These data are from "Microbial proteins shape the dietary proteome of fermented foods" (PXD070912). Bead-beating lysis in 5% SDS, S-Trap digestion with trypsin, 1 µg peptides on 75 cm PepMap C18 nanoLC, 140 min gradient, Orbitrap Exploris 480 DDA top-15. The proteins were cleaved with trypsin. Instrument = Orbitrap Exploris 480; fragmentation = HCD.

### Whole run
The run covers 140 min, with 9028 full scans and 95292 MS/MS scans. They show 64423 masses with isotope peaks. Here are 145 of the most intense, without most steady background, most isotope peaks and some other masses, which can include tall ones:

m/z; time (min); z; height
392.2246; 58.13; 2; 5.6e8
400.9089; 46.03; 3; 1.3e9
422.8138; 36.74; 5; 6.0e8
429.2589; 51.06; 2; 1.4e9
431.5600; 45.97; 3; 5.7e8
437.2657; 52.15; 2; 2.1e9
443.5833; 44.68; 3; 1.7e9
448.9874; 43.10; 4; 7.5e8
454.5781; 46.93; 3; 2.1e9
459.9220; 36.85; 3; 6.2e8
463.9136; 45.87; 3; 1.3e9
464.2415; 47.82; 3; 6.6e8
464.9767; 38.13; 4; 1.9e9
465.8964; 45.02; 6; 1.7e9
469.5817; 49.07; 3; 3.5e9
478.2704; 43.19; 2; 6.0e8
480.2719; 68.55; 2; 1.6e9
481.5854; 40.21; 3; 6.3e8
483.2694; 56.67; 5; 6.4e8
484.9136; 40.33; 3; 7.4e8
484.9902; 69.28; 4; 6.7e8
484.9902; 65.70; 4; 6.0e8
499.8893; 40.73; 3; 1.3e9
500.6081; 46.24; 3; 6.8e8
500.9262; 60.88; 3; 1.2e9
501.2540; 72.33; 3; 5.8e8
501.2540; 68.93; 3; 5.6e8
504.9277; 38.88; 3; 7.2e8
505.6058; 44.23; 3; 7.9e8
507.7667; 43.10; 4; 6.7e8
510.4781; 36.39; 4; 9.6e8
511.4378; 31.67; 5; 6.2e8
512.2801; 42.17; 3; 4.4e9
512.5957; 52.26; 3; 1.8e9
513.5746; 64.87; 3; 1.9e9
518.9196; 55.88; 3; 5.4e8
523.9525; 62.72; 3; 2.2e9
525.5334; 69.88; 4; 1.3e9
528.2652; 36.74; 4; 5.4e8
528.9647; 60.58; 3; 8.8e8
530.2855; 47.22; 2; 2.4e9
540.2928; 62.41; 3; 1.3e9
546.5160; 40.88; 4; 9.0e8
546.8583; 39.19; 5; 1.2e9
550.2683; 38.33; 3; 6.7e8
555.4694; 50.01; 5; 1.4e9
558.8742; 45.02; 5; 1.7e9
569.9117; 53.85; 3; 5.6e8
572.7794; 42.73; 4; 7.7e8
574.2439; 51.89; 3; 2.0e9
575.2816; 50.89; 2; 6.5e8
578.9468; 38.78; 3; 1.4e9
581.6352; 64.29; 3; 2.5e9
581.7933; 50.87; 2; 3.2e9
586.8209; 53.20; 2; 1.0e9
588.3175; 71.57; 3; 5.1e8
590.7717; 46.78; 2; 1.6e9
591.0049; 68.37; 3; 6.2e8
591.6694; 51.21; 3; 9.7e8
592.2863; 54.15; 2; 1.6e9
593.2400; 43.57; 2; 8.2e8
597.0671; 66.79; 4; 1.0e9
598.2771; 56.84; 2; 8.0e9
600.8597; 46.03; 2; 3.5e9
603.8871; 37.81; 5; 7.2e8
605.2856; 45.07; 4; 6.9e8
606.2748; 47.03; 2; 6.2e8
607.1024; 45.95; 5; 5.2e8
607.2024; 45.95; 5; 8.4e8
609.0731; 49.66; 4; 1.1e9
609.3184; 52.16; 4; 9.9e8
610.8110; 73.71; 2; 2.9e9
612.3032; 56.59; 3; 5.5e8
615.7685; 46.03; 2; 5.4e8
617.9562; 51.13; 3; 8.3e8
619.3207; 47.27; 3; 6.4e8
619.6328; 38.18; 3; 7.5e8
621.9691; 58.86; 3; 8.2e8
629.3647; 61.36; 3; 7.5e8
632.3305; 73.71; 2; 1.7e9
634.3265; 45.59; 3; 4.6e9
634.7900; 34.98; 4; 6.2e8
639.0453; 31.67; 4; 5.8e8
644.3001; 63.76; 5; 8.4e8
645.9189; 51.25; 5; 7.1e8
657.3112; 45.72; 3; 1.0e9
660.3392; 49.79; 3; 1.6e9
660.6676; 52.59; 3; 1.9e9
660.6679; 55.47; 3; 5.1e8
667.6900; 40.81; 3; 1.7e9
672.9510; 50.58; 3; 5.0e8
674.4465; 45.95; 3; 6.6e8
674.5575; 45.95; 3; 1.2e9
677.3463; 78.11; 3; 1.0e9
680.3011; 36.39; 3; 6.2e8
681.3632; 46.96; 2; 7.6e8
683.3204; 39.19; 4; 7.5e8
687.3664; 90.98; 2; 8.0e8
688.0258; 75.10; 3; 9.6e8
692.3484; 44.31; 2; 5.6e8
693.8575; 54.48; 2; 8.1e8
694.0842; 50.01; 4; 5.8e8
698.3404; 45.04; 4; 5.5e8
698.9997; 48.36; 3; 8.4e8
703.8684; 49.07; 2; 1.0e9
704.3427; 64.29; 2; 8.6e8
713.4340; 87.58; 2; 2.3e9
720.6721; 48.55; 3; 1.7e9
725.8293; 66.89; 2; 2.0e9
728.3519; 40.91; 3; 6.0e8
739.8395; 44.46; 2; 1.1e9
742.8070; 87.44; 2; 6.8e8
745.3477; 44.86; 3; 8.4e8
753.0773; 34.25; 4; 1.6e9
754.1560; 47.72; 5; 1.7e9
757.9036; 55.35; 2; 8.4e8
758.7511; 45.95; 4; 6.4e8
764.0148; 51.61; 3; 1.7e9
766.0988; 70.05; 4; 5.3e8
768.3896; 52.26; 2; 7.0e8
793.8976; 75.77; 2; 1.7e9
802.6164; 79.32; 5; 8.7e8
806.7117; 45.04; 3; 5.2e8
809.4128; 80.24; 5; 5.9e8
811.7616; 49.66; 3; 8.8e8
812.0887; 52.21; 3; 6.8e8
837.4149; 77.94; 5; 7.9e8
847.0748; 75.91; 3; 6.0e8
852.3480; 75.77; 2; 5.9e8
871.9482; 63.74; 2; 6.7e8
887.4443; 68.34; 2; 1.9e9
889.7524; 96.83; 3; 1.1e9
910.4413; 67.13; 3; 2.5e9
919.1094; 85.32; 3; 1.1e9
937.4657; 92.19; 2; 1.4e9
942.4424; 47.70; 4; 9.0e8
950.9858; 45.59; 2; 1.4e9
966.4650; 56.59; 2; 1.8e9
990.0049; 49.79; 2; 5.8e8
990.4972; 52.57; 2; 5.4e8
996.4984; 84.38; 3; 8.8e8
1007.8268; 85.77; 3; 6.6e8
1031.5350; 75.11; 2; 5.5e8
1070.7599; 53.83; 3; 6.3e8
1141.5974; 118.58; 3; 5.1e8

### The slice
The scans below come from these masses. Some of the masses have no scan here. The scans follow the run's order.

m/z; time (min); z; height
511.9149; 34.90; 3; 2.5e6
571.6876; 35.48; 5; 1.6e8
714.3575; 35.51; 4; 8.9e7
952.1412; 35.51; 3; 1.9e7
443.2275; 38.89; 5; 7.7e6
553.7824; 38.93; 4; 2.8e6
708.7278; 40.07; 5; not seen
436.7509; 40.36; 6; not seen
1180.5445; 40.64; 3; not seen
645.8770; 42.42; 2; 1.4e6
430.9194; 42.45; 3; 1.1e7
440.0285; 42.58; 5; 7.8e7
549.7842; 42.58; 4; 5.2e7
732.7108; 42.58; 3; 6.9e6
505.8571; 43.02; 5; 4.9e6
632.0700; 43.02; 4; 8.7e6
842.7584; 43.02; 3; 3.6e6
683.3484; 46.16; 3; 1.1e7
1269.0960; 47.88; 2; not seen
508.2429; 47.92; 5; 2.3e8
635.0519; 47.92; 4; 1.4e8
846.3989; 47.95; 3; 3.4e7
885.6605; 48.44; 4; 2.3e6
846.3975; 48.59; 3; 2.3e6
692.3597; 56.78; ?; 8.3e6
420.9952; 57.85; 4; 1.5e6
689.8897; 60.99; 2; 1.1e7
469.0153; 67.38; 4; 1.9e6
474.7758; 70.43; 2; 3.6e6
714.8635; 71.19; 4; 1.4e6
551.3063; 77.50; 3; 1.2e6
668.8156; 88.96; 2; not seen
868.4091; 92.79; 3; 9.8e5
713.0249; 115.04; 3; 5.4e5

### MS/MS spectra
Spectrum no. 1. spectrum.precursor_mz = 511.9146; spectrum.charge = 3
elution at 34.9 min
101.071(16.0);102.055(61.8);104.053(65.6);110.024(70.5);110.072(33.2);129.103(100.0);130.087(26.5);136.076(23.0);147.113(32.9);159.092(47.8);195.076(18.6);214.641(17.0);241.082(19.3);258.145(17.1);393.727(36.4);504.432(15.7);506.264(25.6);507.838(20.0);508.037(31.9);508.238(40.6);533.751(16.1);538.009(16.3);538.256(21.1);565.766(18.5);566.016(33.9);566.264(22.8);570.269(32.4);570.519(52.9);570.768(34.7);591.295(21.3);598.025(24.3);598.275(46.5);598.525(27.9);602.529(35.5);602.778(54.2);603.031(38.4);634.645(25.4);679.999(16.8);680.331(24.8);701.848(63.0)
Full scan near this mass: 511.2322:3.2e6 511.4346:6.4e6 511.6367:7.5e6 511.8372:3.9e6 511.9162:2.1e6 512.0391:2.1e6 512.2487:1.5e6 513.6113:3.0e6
Peaks accounted for: y(1)+ (147.11) | y(12)++ (701.85) | y(1)-H2O+ (129.10) | y(1)-NH3+ (130.09) | immonium E (102.06) | immonium M (104.05) | immonium Y (136.08)
Shortlist:
1. MGEYKDYTAEKAK | 35%
2. MGEYKDYAAEKTK | 20%
The fragments do not clearly separate these candidates.

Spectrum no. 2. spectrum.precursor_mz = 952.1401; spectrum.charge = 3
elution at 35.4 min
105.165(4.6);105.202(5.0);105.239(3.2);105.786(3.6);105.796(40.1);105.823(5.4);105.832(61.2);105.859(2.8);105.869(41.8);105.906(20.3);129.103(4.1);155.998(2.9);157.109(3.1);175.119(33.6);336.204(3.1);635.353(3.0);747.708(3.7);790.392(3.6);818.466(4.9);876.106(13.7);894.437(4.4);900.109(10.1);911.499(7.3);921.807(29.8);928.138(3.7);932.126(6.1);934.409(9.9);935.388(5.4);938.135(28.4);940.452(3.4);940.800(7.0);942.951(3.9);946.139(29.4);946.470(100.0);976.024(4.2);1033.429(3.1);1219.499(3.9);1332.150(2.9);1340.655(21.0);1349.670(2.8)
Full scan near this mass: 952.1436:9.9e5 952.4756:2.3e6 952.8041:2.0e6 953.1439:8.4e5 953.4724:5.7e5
Peaks accounted for: y(1)+ (175.12) | y(10)++ (635.35) | y(13)++ (818.47) | y(15)++ (911.50) | y(16)++ (976.02) | y(21)+++ (876.11) | b(8)+ (1033.43) | b(10)+ (1219.50) | b(22)++ (1340.66) | y(1)-H2O+ (157.11) | b(22)-NH3++ (1332.15) | precursor-H2O+++ (946.14) | precursor-NH3+++ (946.47)
Shortlist:
1. VEKEEC[Carbamidomethyl]EEGEIPRPRPRPQHPER | 60%

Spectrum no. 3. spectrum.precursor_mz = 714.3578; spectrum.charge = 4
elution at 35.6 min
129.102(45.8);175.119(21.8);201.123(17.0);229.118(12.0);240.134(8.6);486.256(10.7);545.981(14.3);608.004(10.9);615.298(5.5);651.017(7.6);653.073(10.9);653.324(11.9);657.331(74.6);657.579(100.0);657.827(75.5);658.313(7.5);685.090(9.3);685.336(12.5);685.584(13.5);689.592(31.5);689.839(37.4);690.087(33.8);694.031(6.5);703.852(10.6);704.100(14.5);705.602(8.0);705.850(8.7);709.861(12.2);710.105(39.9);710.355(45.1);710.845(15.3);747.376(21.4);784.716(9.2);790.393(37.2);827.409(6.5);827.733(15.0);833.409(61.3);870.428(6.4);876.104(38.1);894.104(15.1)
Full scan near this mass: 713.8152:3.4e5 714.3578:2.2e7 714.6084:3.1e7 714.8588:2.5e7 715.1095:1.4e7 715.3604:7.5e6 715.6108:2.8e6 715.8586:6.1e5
Peaks accounted for: y(1)+ (175.12) | y(13)+++ (545.98) | y(15)+++ (608.00) | y(16)+++ (651.02) | y(17)+++ (694.03) | y(18)+++ (747.38) | y(19)+++ (790.39) | y(20)+++ (833.41) | y(21)+++ (876.10) | y(21)++++ (657.33) | y(22)++++ (689.59) | b(2)+ (229.12) | b(4)+ (486.26) | b(5)+ (615.30) | b(22)+++ (894.10) | a(2)+ (201.12) | precursor-NH3++++ (710.11) | y(21)++++ 13C (657.58) | y(21)++++ 13C2 (657.83) | y(22)++++ 13C (689.84) | y(22)++++ 13C2 (690.09) | precursor-NH3++++ 13C (710.36)
Shortlist:
1. VEKEEC[Carbamidomethyl]EEGEIPRPRPRPQHPER | 90%

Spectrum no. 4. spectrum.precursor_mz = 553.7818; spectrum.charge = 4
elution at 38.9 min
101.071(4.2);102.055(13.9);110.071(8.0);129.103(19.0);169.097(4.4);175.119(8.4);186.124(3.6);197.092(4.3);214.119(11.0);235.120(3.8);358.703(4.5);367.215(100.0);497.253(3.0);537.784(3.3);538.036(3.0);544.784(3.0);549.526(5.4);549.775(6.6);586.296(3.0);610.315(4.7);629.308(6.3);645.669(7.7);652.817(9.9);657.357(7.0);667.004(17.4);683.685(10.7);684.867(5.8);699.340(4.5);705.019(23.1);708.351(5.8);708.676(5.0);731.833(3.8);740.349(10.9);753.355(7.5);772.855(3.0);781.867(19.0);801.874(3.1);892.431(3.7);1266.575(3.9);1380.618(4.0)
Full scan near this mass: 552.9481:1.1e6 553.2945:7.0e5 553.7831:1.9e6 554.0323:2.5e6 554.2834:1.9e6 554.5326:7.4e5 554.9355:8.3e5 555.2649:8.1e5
Peaks accounted for: y(1)+ (175.12) | y(6)++ (367.22) | y(10)++ (610.32) | y(14)+++ (586.30) | y(15)+++ (629.31) | y(16)+++ (667.00) | y(17)+++ (705.02) | b(2)+ (214.12) | b(8)++ (497.25) | b(12)++ (740.35) | y(6)-NH3++ (358.70) | b(2)-NH3+ (197.09) | b(9)-H2O++ (544.78) | b(12)-NH3++ (731.83) | a(2)+ (186.12) | precursor-CH4SO++++ (537.78) | precursor-NH3++++ (549.53) | int. AP (169.10) | int. PH (235.12) | immonium E (102.06) | immonium H (110.07) | precursor-CH4SO++++ 13C (538.04) | precursor-NH3++++ 13C (549.78)
Shortlist:
1. VNLERPM[Oxidation]HLEEDPHAPRR | 90%

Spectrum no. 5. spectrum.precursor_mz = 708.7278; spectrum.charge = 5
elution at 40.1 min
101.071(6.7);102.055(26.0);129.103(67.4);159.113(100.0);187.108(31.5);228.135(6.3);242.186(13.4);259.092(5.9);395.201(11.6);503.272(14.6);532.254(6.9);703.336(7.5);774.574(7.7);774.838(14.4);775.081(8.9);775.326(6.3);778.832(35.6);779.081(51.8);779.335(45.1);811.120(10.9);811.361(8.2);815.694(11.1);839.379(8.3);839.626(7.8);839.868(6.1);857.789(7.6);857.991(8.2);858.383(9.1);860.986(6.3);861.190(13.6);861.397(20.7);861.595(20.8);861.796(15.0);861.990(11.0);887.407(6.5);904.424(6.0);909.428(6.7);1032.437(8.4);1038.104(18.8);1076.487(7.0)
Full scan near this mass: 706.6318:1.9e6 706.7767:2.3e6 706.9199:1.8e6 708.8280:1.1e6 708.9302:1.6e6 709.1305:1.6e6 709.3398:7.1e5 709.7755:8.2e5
Peaks accounted for: y(4)+ (532.25) | y(6)++ (395.20) | y(7)+ (904.42) | y(12)++ (775.33) | y(19)+++ (815.69) | y(20)+++ (858.38) | y(25)+++ (1038.10) | b(2)+ (187.11) | b(13)+++ (503.27) | y(1)-H2O+ (129.10) | y(7)-NH3+ (887.41) | a(2)+ (159.11) | immonium Q (101.07) | immonium E (102.06)
Shortlist:
1. SVIKPPTDEQQQRPQEEEEEEEDEKPQC[Carbamidomethyl]K | 90%

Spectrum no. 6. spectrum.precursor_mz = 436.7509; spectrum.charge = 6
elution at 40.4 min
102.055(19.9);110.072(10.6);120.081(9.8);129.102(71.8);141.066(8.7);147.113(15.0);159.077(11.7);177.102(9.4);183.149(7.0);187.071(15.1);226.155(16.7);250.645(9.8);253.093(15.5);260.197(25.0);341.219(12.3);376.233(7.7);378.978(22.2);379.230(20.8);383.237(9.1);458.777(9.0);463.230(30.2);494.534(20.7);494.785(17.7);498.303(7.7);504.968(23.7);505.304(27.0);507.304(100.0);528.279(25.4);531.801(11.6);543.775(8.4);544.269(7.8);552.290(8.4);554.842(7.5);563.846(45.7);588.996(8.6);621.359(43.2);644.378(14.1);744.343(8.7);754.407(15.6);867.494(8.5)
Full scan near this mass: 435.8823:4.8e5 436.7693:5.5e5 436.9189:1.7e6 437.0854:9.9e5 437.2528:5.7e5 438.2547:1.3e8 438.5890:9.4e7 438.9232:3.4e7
Peaks accounted for: y(1)+ (147.11) | y(3)+ (341.22) | y(7)++ (383.24) | y(10)++ (531.80) | y(12)++ (644.38) | y(14)+++ (504.97) | y(16)+++ (589.00) | b(6)+ (528.28) | b(10)++ (494.79) | b(11)++ (552.29) | y(1)-H2O+ (129.10) | y(2)-H2O+ (226.16) | int. PLHD (463.23) | immonium E (102.06) | immonium H (110.07) | y(14)+++ 13C (505.30)
Shortlist:
1. AKN[Deamidated]GGVLPLHDPKPKPEAPAQKPPK | 80%

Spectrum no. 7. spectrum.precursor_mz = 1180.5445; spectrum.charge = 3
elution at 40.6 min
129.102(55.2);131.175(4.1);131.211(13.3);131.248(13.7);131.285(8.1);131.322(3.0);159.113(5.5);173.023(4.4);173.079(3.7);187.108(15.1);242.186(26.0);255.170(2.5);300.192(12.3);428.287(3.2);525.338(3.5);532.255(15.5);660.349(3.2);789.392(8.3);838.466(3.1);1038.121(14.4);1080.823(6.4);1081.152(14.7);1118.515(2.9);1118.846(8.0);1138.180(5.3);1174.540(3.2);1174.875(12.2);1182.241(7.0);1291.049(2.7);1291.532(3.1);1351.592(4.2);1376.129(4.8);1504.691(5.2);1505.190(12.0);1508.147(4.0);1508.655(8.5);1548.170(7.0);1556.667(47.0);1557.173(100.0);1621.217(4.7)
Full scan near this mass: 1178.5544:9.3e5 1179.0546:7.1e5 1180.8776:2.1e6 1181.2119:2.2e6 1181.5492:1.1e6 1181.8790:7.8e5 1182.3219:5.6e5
Peaks accounted for: y(4)+ (532.26) | y(5)+ (660.35) | y(6)+ (789.39) | y(21)++ (1351.59) | y(24)++ (1508.15) | y(25)++ (1556.67) | y(27)+++ (1118.52) | b(2)+ (187.11) | b(3)+ (300.19) | b(4)+ (428.29) | b(5)+ (525.34) | b(8)+ (838.47) | b(23)++ (1376.13) | b(25)++ (1504.69) | y(1)-H2O+ (129.10) | y(25)-NH3++ (1548.17) | a(2)+ (159.11) | precursor-H2O+++ (1174.54) | precursor-NH3+++ (1174.88) | y(27)+++ 13C (1118.85) | b(25)++ 13C (1505.19) | y(24)++ 13C (1508.66) | y(25)++ 13C (1557.17)
Shortlist:
1. SVIKPPTDEQQQRPQEEEEEEEDEKPQC[Carbamidomethyl]K | 90%

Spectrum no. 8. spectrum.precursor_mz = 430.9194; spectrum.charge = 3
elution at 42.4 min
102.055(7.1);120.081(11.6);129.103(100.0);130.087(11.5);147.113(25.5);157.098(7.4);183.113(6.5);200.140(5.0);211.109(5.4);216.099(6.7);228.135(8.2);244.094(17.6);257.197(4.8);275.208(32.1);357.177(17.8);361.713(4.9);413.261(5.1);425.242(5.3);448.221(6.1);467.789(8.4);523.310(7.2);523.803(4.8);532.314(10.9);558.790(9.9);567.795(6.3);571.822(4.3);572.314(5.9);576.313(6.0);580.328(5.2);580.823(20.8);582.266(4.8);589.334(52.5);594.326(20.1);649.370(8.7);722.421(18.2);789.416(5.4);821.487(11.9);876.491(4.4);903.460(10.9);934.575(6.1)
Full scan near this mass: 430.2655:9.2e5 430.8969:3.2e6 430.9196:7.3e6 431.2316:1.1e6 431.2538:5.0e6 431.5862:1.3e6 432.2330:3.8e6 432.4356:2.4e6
Peaks accounted for: y(1)+ (147.11) | y(2)+ (275.21) | y(5)+ (594.33) | y(6)+ (722.42) | y(6)++ (361.71) | y(7)+ (821.49) | y(8)+ (934.58) | y(8)++ (467.79) | y(9)++ (532.31) | y(10)++ (589.33) | b(2)+ (228.14) | b(3)+ (357.18) | y(1)-H2O+ (129.10) | y(1)-NH3+ (130.09) | y(2)-H2O+ (257.20) | y(5)-H2O+ (576.31) | y(9)-H2O++ (523.31) | y(9)-NH3++ (523.80) | y(10)-H2O++ (580.33) | y(10)-NH3++ (580.82) | b(2)-NH3+ (211.11) | a(2)+ (200.14) | precursor-NH3+++ (425.24) | int. NE-CO (216.10) | int. NE (244.09) | int. KGFD (448.22) | immonium E (102.06) | immonium F (120.08)
Shortlist:
1. INELVKGFDKK | 99%

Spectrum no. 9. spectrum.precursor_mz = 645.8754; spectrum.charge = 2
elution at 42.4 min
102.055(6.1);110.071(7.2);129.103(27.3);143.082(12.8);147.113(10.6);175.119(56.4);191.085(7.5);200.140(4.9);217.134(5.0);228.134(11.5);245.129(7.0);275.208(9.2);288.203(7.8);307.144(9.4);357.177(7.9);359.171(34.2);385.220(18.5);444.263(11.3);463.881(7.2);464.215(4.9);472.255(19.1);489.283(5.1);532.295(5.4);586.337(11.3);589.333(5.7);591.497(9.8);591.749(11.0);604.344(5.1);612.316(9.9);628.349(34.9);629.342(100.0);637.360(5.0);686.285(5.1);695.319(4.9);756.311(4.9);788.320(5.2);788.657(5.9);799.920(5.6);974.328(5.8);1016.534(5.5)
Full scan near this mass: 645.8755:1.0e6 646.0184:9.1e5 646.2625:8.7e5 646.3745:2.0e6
The same neutral mass as scan 8, at another charge and at about the same time. Recurring here: scan 8's b(2)+, b(3)+, y(1)+, y(2)+ and y(10)++.
Peaks accounted for: y(1)+ (147.11) | y(2)+ (275.21) | y(10)++ (589.33) | b(2)+ (228.13) | b(3)+ (357.18) | b(9)+ (1016.53) | y(1)-H2O+ (129.10) | a(2)+ (200.14) | precursor-NH3++ (637.36) | immonium E (102.06)
Shortlist:
1. INELVKGFDKK | 90%

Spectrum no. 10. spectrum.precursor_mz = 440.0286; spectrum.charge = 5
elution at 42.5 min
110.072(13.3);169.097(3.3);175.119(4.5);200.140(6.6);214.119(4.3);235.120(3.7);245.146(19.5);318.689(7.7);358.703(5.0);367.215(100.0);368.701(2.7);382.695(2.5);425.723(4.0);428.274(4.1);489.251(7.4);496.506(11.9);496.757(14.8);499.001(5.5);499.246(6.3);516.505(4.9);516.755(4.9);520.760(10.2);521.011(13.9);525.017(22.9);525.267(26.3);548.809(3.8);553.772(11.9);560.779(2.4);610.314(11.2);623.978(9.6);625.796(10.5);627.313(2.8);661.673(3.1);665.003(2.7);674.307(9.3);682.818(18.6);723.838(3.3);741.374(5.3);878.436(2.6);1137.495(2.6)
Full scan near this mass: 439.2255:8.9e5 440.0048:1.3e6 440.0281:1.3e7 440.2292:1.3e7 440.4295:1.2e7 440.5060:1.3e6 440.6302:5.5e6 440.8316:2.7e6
Against scan 4, this peptide measures about 15.99 Da lighter. Recurring here: scan 4's b(2)+, y(1)+ and y(6)++. Shifted by that mass, divided by the ion's charge: scan 4's b(8)++ to 489.25, y(15)+++ to 623.98, y(16)+++ to 661.67.
Peaks accounted for: y(1)+ (175.12) | y(3)+ (428.27) | y(5)++ (318.69) | y(6)++ (367.22) | y(6)+++ (245.15) | y(9)++ (553.77) | y(15)+++ (623.98) | y(16)+++ (661.67) | b(2)+ (214.12) | b(8)++ (489.25) | b(10)++ (610.31) | y(6)-NH3++ (358.70) | b(12)-NH3++ (723.84) | int. AP (169.10) | int. PH (235.12) | immonium H (110.07)
Shortlist:
1. VNLERPMHLEEDPHAPRR | 99%

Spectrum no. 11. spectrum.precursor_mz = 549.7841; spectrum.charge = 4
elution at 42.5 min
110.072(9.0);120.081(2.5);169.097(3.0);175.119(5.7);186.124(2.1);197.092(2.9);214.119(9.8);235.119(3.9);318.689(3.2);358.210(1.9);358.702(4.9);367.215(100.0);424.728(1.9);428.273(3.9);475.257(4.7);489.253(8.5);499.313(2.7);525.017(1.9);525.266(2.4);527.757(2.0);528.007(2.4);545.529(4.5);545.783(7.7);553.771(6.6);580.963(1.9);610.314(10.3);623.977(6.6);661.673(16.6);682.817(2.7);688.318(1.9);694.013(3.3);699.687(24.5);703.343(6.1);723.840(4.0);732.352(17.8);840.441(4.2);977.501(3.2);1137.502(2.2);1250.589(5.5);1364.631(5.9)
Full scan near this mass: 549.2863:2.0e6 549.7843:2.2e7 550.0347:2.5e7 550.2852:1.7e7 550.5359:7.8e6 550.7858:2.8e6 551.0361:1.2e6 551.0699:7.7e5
Same neutral mass as scan 10, in a different charge state and at about the same time. Recurring here: scan 10's b(10)++, y(1)+, y(3)+, y(5)++, y(6)++, y(9)++, y(15)+++ and y(16)+++.
Peaks accounted for: y(1)+ (175.12) | y(3)+ (428.27) | y(4)+ (499.31) | y(5)++ (318.69) | y(6)++ (367.22) | y(7)++ (424.73) | y(9)++ (553.77) | y(14)+++ (580.96) | y(15)+++ (623.98) | y(16)+++ (661.67) | y(17)+++ (699.69) | y(17)++++ (525.02) | b(2)+ (214.12) | b(7)+ (840.44) | b(8)+ (977.50) | b(8)++ (489.25) | b(10)++ (610.31) | b(12)++ (732.35) | y(6)-NH3++ (358.70) | b(2)-NH3+ (197.09) | b(12)-NH3++ (723.84) | a(2)+ (186.12) | precursor-NH3++++ (545.53) | int. AP (169.10) | int. PH (235.12) | immonium H (110.07) | y(17)++++ 13C (525.27) | precursor-NH3++++ 13C (545.78)
Shortlist:
1. VNLERPMHLEEDPHAPRR | 99%

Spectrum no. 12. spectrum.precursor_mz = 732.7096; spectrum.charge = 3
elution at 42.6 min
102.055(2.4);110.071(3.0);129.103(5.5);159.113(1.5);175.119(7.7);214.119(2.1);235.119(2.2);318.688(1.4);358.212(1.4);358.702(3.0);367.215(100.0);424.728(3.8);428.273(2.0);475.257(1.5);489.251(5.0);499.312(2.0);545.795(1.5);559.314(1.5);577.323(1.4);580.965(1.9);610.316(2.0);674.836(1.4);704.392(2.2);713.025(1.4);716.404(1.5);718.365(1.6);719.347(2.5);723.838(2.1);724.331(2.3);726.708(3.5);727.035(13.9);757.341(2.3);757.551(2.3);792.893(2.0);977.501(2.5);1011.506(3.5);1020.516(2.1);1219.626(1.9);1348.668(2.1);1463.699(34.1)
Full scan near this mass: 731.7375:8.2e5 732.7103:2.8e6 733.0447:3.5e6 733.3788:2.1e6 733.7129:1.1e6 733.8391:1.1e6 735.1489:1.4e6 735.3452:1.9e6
Same neutral mass as scan 11, at another charge and at about the same time. The peaks in common include scan 11's b(8)++, b(10)++, y(1)+, y(3)+, y(4)+, y(5)++, y(6)++ and y(7)++.
Peaks accounted for: y(1)+ (175.12) | y(3)+ (428.27) | y(4)+ (499.31) | y(5)++ (318.69) | y(6)++ (367.22) | y(7)++ (424.73) | y(13)++ (792.89) | b(2)+ (214.12) | b(8)+ (977.50) | b(8)++ (489.25) | b(9)++ (545.80) | b(10)+ (1219.63) | b(10)++ (610.32) | b(11)+ (1348.67) | b(11)++ (674.84) | b(12)+ (1463.70) | b(17)++ (1011.51) | y(6)-NH3++ (358.70) | b(12)-NH3++ (723.84) | precursor-H2O+++ (726.71) | precursor-NH3+++ (727.04) | int. PH (235.12) | int. PHAPR (559.31) | immonium E (102.06) | immonium H (110.07)
Shortlist:
1. VNLERPMHLEEDPHAPRR | 99%

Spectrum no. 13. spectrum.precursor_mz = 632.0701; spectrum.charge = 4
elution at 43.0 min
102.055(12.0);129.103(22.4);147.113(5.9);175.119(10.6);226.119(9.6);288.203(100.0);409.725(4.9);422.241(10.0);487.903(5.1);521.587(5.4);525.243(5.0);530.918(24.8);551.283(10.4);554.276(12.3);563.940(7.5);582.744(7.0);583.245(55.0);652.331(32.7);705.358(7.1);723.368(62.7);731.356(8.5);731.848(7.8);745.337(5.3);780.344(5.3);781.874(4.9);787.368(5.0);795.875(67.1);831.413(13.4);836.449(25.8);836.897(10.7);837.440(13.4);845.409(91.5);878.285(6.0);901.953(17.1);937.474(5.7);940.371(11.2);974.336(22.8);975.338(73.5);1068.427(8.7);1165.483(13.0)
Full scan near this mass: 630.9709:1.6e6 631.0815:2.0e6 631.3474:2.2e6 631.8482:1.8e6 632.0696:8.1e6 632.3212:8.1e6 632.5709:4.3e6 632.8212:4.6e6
Peaks accounted for: y(1)+ (147.11) | y(3)+ (422.24) | y(4)+ (551.28) | y(5)+ (652.33) | y(6)+ (723.37) | y(7)+ (836.45) | b(2)++ (129.10) | b(6)+ (745.34) | b(9)++ (554.28) | b(12)++ (731.36) | b(12)+++ (487.90) | b(13)++ (795.88) | b(13)+++ (530.92) | b(14)++ (845.41) | b(14)+++ (563.94) | b(15)++ (901.95) | b(16)++ (937.47) | y(6)-H2O+ (705.36) | y(7)-H2O++ (409.73) | b(13)-NH3++ (787.37) | b(14)-NH3++ (836.90) | int. PQ (226.12) | immonium E (102.06)
Shortlist:
1. KKDEEDKPHPQEEVIATEFQK | 99%

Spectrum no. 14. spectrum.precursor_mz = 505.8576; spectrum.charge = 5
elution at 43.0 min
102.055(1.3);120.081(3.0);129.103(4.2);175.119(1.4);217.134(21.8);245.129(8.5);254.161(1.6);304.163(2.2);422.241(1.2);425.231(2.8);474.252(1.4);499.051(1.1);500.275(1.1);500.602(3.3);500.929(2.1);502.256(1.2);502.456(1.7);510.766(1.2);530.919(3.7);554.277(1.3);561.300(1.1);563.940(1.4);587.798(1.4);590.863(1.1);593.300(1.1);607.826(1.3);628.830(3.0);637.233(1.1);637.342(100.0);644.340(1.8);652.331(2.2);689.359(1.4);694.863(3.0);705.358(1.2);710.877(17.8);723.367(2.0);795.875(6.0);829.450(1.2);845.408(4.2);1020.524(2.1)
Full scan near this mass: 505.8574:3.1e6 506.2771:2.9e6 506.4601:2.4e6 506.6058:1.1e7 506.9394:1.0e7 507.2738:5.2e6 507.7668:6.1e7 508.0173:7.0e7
The same neutral mass as scan 13, in a different charge state and at about the same time. Shared peaks include scan 13's b(9)++, b(13)++, b(13)+++, b(14)++, b(14)+++, y(3)+, y(5)+ and y(6)+.
Peaks accounted for: y(3)+ (422.24) | y(5)+ (652.33) | y(6)+ (723.37) | b(2)++ (129.10) | b(9)++ (554.28) | b(13)++ (795.88) | b(13)+++ (530.92) | b(14)++ (845.41) | b(14)+++ (563.94) | y(6)-H2O+ (705.36) | precursor-H2O^5 (502.26) | precursor-NH3^5 (502.46) | immonium E (102.06) | immonium F (120.08)
Shortlist:
1. KKDEEDKPHPQEEVIATEFQK | 90%

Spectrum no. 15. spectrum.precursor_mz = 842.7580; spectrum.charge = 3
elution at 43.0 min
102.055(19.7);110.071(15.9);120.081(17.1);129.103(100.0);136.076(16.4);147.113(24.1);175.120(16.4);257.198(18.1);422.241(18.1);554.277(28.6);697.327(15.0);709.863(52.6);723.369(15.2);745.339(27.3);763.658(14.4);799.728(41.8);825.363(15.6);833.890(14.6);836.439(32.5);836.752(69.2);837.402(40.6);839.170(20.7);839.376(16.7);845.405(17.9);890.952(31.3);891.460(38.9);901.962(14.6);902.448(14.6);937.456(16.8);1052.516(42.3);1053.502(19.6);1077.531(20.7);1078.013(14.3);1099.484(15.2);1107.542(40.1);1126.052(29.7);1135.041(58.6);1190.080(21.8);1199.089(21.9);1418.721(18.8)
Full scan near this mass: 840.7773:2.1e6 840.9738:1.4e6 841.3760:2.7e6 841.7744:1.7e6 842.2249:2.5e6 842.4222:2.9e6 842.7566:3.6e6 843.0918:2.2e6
Peaks accounted for: y(1)+ (147.11) | y(3)+ (422.24) | y(6)+ (723.37) | y(12)+ (1418.72) | y(12)++ (709.86) | y(18)++ (1077.53) | y(19)++ (1135.04) | y(20)++ (1199.09) | y(20)+++ (799.73) | b(2)+ (257.20) | b(2)++ (129.10) | b(6)+ (745.34) | b(9)+ (1107.54) | b(9)++ (554.28) | b(14)++ (845.41) | b(18)++ (1052.52) | b(19)++ (1126.05) | b(20)++ (1190.08) | precursor-NH3+++ (836.75) | immonium E (102.06) | immonium H (110.07) | immonium F (120.08)
Shortlist:
1. KKDEEDKPHPQEEVIATEFQK at M+1 | 99%

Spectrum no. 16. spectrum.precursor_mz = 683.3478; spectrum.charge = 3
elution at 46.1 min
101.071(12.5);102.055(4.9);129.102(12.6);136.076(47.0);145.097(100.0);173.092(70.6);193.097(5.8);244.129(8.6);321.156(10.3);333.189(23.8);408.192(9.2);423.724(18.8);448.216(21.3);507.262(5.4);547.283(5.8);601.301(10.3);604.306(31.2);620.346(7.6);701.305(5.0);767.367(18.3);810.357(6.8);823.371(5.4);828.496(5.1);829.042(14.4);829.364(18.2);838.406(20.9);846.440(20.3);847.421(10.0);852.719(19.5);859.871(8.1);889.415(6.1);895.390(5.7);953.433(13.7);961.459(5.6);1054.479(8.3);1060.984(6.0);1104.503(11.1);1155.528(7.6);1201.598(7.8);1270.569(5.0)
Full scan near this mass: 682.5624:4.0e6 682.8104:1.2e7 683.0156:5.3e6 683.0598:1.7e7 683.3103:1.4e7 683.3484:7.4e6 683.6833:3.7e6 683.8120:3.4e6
Peaks accounted for: no assignments
Shortlist: no peptide assigned
Part of the spectrum fits: TAAGGYSDDINKQHDTTNAYGVDTGR (4+, m/z 682.56): b(2)+ (173.09) | b(3)+ (244.13) | y(3)+ (333.19) | y(4)+ (448.22) | y(5)+ (547.28) | y(6)+ (604.31) | y(7)+ (767.37) | y(8)+ (838.41)

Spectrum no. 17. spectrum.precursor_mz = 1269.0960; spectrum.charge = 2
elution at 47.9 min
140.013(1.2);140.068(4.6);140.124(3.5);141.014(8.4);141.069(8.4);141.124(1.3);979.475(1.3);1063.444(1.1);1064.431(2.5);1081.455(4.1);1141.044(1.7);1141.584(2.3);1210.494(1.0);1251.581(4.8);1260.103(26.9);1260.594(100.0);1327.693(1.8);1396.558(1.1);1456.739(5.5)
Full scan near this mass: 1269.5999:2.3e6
Peaks accounted for: y(11)+ (1327.69) | y(12)+ (1456.74) | y(16)++ (979.48) | y(19)++ (1141.04) | b(9)+ (1081.46) | b(10)+ (1210.49) | b(12)+ (1396.56) | b(9)-H2O+ (1063.44) | b(9)-NH3+ (1064.43) | precursor-H2O++ (1260.10) | precursor-NH3++ (1260.59)
Shortlist:
1. QQHGEKEEDEGEQPRPFPFPR | 90%

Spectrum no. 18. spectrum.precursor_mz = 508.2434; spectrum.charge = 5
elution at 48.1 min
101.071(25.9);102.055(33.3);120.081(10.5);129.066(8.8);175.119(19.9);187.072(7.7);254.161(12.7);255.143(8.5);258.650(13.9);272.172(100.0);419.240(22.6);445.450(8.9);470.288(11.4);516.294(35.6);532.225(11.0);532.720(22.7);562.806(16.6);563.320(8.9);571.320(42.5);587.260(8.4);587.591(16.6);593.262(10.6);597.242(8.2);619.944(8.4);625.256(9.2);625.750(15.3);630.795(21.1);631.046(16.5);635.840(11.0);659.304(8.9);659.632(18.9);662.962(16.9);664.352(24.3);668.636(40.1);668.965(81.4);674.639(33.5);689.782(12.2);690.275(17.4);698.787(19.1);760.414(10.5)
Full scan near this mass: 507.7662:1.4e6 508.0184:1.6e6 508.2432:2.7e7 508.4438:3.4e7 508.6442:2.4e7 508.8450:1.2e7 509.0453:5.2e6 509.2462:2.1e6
Peaks accounted for: y(1)+ (175.12) | y(2)+ (272.17) | y(3)+ (419.24) | y(4)+ (516.29) | y(4)++ (258.65) | y(6)+ (760.41) | y(9)++ (571.32) | y(10)++ (635.84) | y(11)++ (664.35) | b(12)++ (698.79) | b(15)+++ (593.26) | b(17)+++ (674.64) | y(2)-H2O+ (254.16) | y(2)-NH3+ (255.14) | y(9)-NH3++ (562.81) | b(9)-H2O++ (532.23) | b(9)-NH3++ (532.72) | b(10)-NH3++ (597.24) | b(11)-H2O++ (625.26) | b(11)-NH3++ (625.75) | b(12)-H2O++ (689.78) | b(12)-NH3++ (690.28) | a(1)+ (101.07) | int. GE (187.07) | immonium E (102.06) | immonium F (120.08)
Shortlist:
1. QQHGEKEEDEGEQPRPFPFPR | 90%

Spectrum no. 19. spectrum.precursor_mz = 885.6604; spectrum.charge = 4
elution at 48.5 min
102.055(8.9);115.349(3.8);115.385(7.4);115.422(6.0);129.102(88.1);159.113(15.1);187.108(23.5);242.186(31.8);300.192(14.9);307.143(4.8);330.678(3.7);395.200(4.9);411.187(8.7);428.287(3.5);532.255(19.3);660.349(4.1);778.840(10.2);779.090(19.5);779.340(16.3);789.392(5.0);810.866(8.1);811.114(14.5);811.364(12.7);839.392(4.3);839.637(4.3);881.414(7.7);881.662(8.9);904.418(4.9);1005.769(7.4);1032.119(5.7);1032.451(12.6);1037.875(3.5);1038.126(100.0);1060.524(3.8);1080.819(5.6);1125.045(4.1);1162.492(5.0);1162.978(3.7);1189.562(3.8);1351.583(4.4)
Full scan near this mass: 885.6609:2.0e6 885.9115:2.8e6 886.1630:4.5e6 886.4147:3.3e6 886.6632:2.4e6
Same neutral mass as scan 7, in a different charge state, but 8 min later. The peaks in common include that scan's b(2)+, b(3)+, b(4)+, y(4)+, y(5)+, y(6)+ and y(21)++.
Peaks accounted for: y(2)+ (307.14) | y(4)+ (532.26) | y(5)+ (660.35) | y(5)++ (330.68) | y(6)+ (789.39) | y(6)++ (395.20) | y(7)+ (904.42) | y(21)++ (1351.58) | y(24)+++ (1005.77) | y(26)+++ (1080.82) | y(26)++++ (810.87) | b(2)+ (187.11) | b(3)+ (300.19) | b(4)+ (428.29) | b(18)++ (1060.52) | b(19)++ (1125.05) | b(20)++ (1189.56) | y(1)-H2O+ (129.10) | a(2)+ (159.11) | int. IK (242.19) | int. PPTD (411.19) | immonium E (102.06) | y(26)++++ 13C (811.11) | y(26)++++ 13C2 (811.36)
Shortlist:
1. SVIKPPTDEQQQRPQEEEEEEEDEKPQC[Carbamidomethyl]K | 90%

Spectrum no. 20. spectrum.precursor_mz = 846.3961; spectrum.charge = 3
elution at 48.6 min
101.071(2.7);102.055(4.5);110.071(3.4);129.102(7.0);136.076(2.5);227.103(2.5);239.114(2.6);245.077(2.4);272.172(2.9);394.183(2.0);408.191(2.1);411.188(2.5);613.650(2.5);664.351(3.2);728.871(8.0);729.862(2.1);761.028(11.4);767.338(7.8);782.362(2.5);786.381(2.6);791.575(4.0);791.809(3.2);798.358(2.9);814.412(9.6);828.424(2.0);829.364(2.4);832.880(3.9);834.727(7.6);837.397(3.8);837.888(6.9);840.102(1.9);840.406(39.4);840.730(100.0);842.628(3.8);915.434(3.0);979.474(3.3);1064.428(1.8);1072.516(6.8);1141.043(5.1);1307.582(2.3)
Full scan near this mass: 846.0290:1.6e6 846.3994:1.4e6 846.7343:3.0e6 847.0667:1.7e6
Peaks accounted for: y(2)+ (272.17) | y(11)++ (664.35) | y(12)++ (728.87) | y(13)++ (786.38) | y(15)++ (915.43) | y(16)++ (979.47) | y(18)++ (1072.52) | y(19)++ (1141.04) | y(19)+++ (761.03) | b(3)+ (394.18) | b(7)+ (837.40) | b(2)-H2O+ (239.11) | b(9)-NH3+ (1064.43) | a(1)+ (101.07) | precursor-H2O+++ (840.41) | precursor-NH3+++ (840.73) | int. ED (245.08) | immonium E (102.06) | immonium H (110.07)
Shortlist:
1. QQHGEKEEDEGEQPRPFPFPR | 90%

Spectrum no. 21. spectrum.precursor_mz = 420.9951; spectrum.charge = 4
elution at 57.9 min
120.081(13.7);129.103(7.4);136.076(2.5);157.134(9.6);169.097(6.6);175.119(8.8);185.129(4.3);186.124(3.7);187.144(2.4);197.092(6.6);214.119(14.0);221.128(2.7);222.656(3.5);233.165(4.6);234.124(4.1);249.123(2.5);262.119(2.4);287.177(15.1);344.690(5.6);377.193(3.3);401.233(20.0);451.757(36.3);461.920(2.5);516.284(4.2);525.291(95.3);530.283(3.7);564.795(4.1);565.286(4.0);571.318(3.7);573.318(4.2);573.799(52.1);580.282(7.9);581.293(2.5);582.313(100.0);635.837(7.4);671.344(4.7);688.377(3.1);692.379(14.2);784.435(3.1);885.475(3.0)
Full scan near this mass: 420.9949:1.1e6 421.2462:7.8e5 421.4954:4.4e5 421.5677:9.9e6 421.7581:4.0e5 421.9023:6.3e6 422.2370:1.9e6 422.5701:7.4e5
Peaks accounted for: y(1)+ (175.12) | y(10)++ (571.32) | y(11)++ (635.84) | y(12)++ (692.38) | y(12)+++ (461.92) | y(14)++ (784.44) | b(2)+ (185.13) | y(4)-NH3++ (221.13) | y(6)-H2O+ (688.38) | y(6)-H2O++ (344.69) | a(2)+ (157.13) | immonium F (120.08)
Shortlist:
1. LAILEARAHTFVSPR | 90%

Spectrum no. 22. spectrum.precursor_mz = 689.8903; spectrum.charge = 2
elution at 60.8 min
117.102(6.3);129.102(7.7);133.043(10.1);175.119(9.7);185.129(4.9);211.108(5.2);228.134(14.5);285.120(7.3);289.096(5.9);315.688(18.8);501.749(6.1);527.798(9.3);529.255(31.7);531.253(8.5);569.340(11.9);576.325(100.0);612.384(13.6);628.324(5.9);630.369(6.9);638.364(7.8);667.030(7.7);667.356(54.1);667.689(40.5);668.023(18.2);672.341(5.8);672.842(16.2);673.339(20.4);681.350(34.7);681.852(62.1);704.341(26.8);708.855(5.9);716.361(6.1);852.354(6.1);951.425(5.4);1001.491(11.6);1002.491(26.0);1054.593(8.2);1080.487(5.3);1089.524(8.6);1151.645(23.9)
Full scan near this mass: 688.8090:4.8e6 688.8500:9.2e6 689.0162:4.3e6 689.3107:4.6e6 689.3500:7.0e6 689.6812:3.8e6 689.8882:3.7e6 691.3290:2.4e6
Peaks accounted for: y(10)+ (1054.59) | y(10)++ (527.80) | y(11)+ (1151.65) | y(11)++ (576.33) | b(2)+ (228.13) | y(1)-H2O+ (129.10) | b(2)-NH3+ (211.11)
Shortlist:
1. VQPPVADVNQLAK | 60%

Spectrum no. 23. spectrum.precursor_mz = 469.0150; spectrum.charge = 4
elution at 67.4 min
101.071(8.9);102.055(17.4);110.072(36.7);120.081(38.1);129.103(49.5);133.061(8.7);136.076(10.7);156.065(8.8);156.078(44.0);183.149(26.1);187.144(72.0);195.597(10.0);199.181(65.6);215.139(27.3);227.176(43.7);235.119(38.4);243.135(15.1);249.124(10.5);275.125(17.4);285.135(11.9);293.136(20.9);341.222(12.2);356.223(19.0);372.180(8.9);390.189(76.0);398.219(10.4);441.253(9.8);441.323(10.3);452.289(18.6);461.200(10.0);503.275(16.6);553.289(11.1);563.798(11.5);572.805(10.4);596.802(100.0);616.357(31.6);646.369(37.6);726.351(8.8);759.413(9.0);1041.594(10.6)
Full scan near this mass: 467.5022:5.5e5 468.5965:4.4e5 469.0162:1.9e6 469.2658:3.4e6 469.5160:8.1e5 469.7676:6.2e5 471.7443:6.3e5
Peaks accounted for: y(1)+ (156.08) | y(2)+ (293.14) | y(3)+ (390.19) | y(3)++ (195.60) | y(4)+ (503.28) | y(5)+ (616.36) | y(9)+ (1041.59) | y(13)++ (759.41) | b(2)+ (227.18) | b(3)+ (356.22) | b(10)++ (572.81) | y(2)-H2O+ (275.13) | y(3)-H2O+ (372.18) | b(10)-H2O++ (563.80) | a(2)+ (199.18) | int. TL-CO (187.14) | int. TL (215.14) | int. PH (235.12) | int. LE (243.14) | immonium E (102.06) | immonium H (110.07) | immonium F (120.08)
Shortlist:
1. ILEFNSKPNTLLLPHH | 99%

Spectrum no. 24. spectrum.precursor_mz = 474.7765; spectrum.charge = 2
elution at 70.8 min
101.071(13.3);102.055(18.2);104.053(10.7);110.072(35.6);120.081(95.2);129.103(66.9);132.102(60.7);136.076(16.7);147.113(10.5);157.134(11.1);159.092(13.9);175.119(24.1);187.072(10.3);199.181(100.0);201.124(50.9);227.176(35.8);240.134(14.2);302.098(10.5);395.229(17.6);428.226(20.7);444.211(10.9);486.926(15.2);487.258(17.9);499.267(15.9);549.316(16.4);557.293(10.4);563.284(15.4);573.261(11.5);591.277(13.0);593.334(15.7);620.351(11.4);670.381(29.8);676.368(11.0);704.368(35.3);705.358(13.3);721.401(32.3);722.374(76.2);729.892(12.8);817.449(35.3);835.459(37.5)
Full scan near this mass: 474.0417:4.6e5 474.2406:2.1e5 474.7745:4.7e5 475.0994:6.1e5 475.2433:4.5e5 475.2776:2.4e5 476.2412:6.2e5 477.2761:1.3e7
Peaks accounted for: y(1)+ (132.10) | y(5)+ (593.33) | y(6)+ (722.37) | y(7)+ (835.46) | b(2)+ (227.18) | b(6)+ (670.38) | b(7)+ (817.45) | y(6)-H2O+ (704.37) | a(2)+ (199.18) | int. DA (187.07) | int. EKDA (444.21) | immonium E (102.06) | immonium F (120.08)
Shortlist:
1. LLEKDAFL | 85%

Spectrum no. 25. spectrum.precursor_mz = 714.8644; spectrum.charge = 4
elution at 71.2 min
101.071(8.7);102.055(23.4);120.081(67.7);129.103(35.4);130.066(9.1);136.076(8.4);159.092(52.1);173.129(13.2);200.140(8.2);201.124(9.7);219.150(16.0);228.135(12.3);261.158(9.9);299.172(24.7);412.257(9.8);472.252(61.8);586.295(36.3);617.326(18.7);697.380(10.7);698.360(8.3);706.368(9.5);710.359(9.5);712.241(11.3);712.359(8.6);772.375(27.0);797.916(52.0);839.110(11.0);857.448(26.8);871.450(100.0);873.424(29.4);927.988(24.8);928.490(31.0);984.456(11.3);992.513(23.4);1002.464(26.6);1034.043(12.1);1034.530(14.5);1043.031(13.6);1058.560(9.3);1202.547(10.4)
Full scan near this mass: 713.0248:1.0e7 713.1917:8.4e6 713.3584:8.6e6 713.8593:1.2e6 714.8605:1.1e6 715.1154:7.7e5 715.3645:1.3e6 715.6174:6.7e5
Peaks accounted for: y(2)+ (261.16) | y(4)+ (472.25) | y(5)+ (586.30) | y(6)+ (772.38) | y(7)+ (873.42) | y(8)+ (1002.46) | b(2)+ (228.14) | b(3)+ (299.17) | b(4)+ (412.26) | b(15)++ (797.92) | b(16)++ (871.45) | b(17)++ (927.99) | b(18)++ (992.51) | b(19)++ (1043.03) | y(1)-H2O+ (129.10) | y(8)-H2O+ (984.46) | b(19)-NH3++ (1034.53) | a(2)+ (200.14) | precursor-H2O++++ (710.36) | immonium E (102.06) | immonium F (120.08) | immonium W (159.09) | b(17)++ 13C (928.49)
Shortlist:
1. LNALKPDNRIESEGGFIETWNPNNK | 90%

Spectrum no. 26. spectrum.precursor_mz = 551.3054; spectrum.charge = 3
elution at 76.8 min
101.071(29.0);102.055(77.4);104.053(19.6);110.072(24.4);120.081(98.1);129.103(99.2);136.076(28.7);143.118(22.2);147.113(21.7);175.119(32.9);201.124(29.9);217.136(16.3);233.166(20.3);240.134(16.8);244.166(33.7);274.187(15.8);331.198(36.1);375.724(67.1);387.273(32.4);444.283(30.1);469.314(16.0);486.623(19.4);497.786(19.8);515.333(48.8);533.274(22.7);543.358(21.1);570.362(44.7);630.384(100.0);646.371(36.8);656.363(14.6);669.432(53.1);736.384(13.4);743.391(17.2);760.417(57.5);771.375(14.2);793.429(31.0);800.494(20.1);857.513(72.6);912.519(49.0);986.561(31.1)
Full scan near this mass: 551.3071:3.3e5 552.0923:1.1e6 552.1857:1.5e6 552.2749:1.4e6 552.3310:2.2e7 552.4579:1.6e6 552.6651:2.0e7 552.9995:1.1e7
Peaks accounted for: y(1)+ (175.12) | y(2)+ (274.19) | y(3)+ (387.27) | y(4)+ (515.33) | y(5)+ (646.37) | y(6)+ (760.42) | b(7)+ (793.43) | y(6)-NH3+ (743.39) | a(2)+ (233.17) | immonium Q (101.07) | immonium E (102.06) | immonium M (104.05) | immonium F (120.08)
Shortlist:
1. FLKEAFGVNMQIVR | 99%

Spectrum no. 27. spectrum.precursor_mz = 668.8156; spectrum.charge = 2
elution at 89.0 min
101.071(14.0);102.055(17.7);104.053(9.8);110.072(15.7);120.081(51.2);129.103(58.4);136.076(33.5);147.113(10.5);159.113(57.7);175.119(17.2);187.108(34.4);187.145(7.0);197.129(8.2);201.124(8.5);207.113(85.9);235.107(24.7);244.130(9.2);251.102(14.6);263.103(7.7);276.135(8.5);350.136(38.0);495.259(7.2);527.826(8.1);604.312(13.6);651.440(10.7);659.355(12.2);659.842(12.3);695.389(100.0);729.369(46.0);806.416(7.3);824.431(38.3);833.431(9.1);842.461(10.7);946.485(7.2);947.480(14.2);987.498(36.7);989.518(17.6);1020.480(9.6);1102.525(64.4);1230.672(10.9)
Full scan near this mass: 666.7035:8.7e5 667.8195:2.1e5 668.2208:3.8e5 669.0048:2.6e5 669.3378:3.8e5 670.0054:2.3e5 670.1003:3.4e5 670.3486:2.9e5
Peaks accounted for: y(1)+ (175.12) | y(5)+ (695.39) | y(6)+ (824.43) | y(7)+ (987.50) | y(8)+ (1102.53) | b(2)+ (235.11) | b(3)+ (350.14) | y(6)-H2O+ (806.42) | a(2)+ (207.11) | int. FD (263.10) | immonium E (102.06) | immonium F (120.08) | immonium Y (136.08)
Shortlist:
1. SFDYEPFYLR | 99%

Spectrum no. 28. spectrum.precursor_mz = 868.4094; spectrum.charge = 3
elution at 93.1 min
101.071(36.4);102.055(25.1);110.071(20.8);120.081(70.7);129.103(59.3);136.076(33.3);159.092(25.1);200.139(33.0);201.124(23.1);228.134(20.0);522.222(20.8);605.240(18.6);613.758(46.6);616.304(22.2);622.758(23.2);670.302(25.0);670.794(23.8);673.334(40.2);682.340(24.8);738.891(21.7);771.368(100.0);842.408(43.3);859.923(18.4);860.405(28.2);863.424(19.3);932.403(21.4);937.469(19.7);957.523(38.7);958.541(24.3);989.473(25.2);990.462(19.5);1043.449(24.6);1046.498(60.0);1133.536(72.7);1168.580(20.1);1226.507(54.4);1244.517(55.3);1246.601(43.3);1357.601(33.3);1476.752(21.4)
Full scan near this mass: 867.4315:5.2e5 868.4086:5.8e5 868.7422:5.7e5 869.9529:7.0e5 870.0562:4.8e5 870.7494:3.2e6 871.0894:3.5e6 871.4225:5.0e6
Peaks accounted for: y(6)+ (771.37) | y(7)+ (842.41) | y(8)+ (989.47) | y(9)+ (1046.50) | y(10)+ (1133.54) | y(11)+ (1246.60) | b(8)+ (1043.45) | b(8)++ (522.22) | b(11)+ (1244.52) | b(11)++ (622.76) | b(12)+ (1357.60) | b(11)-H2O+ (1226.51) | b(11)-H2O++ (613.76) | b(12)-H2O++ (670.30) | b(12)-NH3++ (670.79) | int. SI (201.12) | immonium Q (101.07) | immonium E (102.06) | immonium H (110.07) | immonium F (120.08)
Shortlist:
1. RQQEEENEGGSILSGFAPEFLEH | 90%

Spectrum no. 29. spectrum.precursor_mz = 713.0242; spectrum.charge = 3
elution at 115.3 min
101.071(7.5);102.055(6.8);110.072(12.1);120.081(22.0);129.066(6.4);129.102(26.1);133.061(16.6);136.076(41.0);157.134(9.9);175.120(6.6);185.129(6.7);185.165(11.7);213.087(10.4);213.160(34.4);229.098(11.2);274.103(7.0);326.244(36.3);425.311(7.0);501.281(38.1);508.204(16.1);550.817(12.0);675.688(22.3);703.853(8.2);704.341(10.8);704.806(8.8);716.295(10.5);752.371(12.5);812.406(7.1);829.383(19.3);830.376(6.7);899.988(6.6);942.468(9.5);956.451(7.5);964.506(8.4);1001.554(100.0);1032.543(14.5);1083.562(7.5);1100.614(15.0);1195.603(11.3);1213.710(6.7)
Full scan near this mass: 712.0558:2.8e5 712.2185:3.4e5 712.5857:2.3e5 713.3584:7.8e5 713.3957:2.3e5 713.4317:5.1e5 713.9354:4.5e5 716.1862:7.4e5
Peaks accounted for: y(1)+ (133.06) | y(4)+ (508.20) | y(6)+ (716.30) | y(7)+ (829.38) | y(8)+ (942.47) | b(3)+ (274.10) | b(10)+ (1032.54) | b(11)+ (1195.60) | immonium E (102.06) | immonium H (110.07) | immonium F (120.08) | immonium Y (136.08)
Shortlist:
1. SDALFKAVEAYLLAHPDYN | 90%

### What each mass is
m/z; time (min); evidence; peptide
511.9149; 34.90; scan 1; MGEYKDYTAEKAK (only a guess)
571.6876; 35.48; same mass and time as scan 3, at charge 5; VEKEEC[Carbamidomethyl]EEGEIPRPRPRPQHPER
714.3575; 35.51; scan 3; VEKEEC[Carbamidomethyl]EEGEIPRPRPRPQHPER
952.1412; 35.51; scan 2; VEKEEC[Carbamidomethyl]EEGEIPRPRPRPQHPER (uncertain)
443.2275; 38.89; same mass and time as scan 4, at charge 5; VNLERPM[Oxidation]HLEEDPHAPRR
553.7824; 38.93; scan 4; VNLERPM[Oxidation]HLEEDPHAPRR
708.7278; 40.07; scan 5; SVIKPPTDEQQQRPQEEEEEEEDEKPQC[Carbamidomethyl]K
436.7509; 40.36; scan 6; AKN[Deamidated]GGVLPLHDPKPKPEAPAQKPPK (uncertain)
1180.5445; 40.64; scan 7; SVIKPPTDEQQQRPQEEEEEEEDEKPQC[Carbamidomethyl]K
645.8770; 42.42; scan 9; INELVKGFDKK
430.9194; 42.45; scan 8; INELVKGFDKK
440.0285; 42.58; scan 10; VNLERPMHLEEDPHAPRR
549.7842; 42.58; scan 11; VNLERPMHLEEDPHAPRR
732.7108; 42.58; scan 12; VNLERPMHLEEDPHAPRR
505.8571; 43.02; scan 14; KKDEEDKPHPQEEVIATEFQK
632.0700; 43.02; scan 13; KKDEEDKPHPQEEVIATEFQK
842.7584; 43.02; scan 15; KKDEEDKPHPQEEVIATEFQK at M+1
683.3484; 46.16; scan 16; not assigned
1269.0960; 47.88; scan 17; QQHGEKEEDEGEQPRPFPFPR
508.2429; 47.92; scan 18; QQHGEKEEDEGEQPRPFPFPR
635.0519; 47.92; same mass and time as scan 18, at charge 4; QQHGEKEEDEGEQPRPFPFPR
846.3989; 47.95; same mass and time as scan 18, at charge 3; QQHGEKEEDEGEQPRPFPFPR
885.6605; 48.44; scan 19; SVIKPPTDEQQQRPQEEEEEEEDEKPQC[Carbamidomethyl]K
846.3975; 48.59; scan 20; QQHGEKEEDEGEQPRPFPFPR
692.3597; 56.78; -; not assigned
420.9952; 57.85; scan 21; LAILEARAHTFVSPR
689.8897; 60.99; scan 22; VQPPVADVNQLAK (uncertain)
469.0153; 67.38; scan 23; ILEFNSKPNTLLLPHH
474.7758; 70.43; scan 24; LLEKDAFL
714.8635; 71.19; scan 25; LNALKPDNRIESEGGFIETWNPNNK
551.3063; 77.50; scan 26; FLKEAFGVNMQIVR
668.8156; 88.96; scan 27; SFDYEPFYLR
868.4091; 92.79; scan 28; RQQEEENEGGSILSGFAPEFLEH
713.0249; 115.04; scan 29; SDALFKAVEAYLLAHPDYN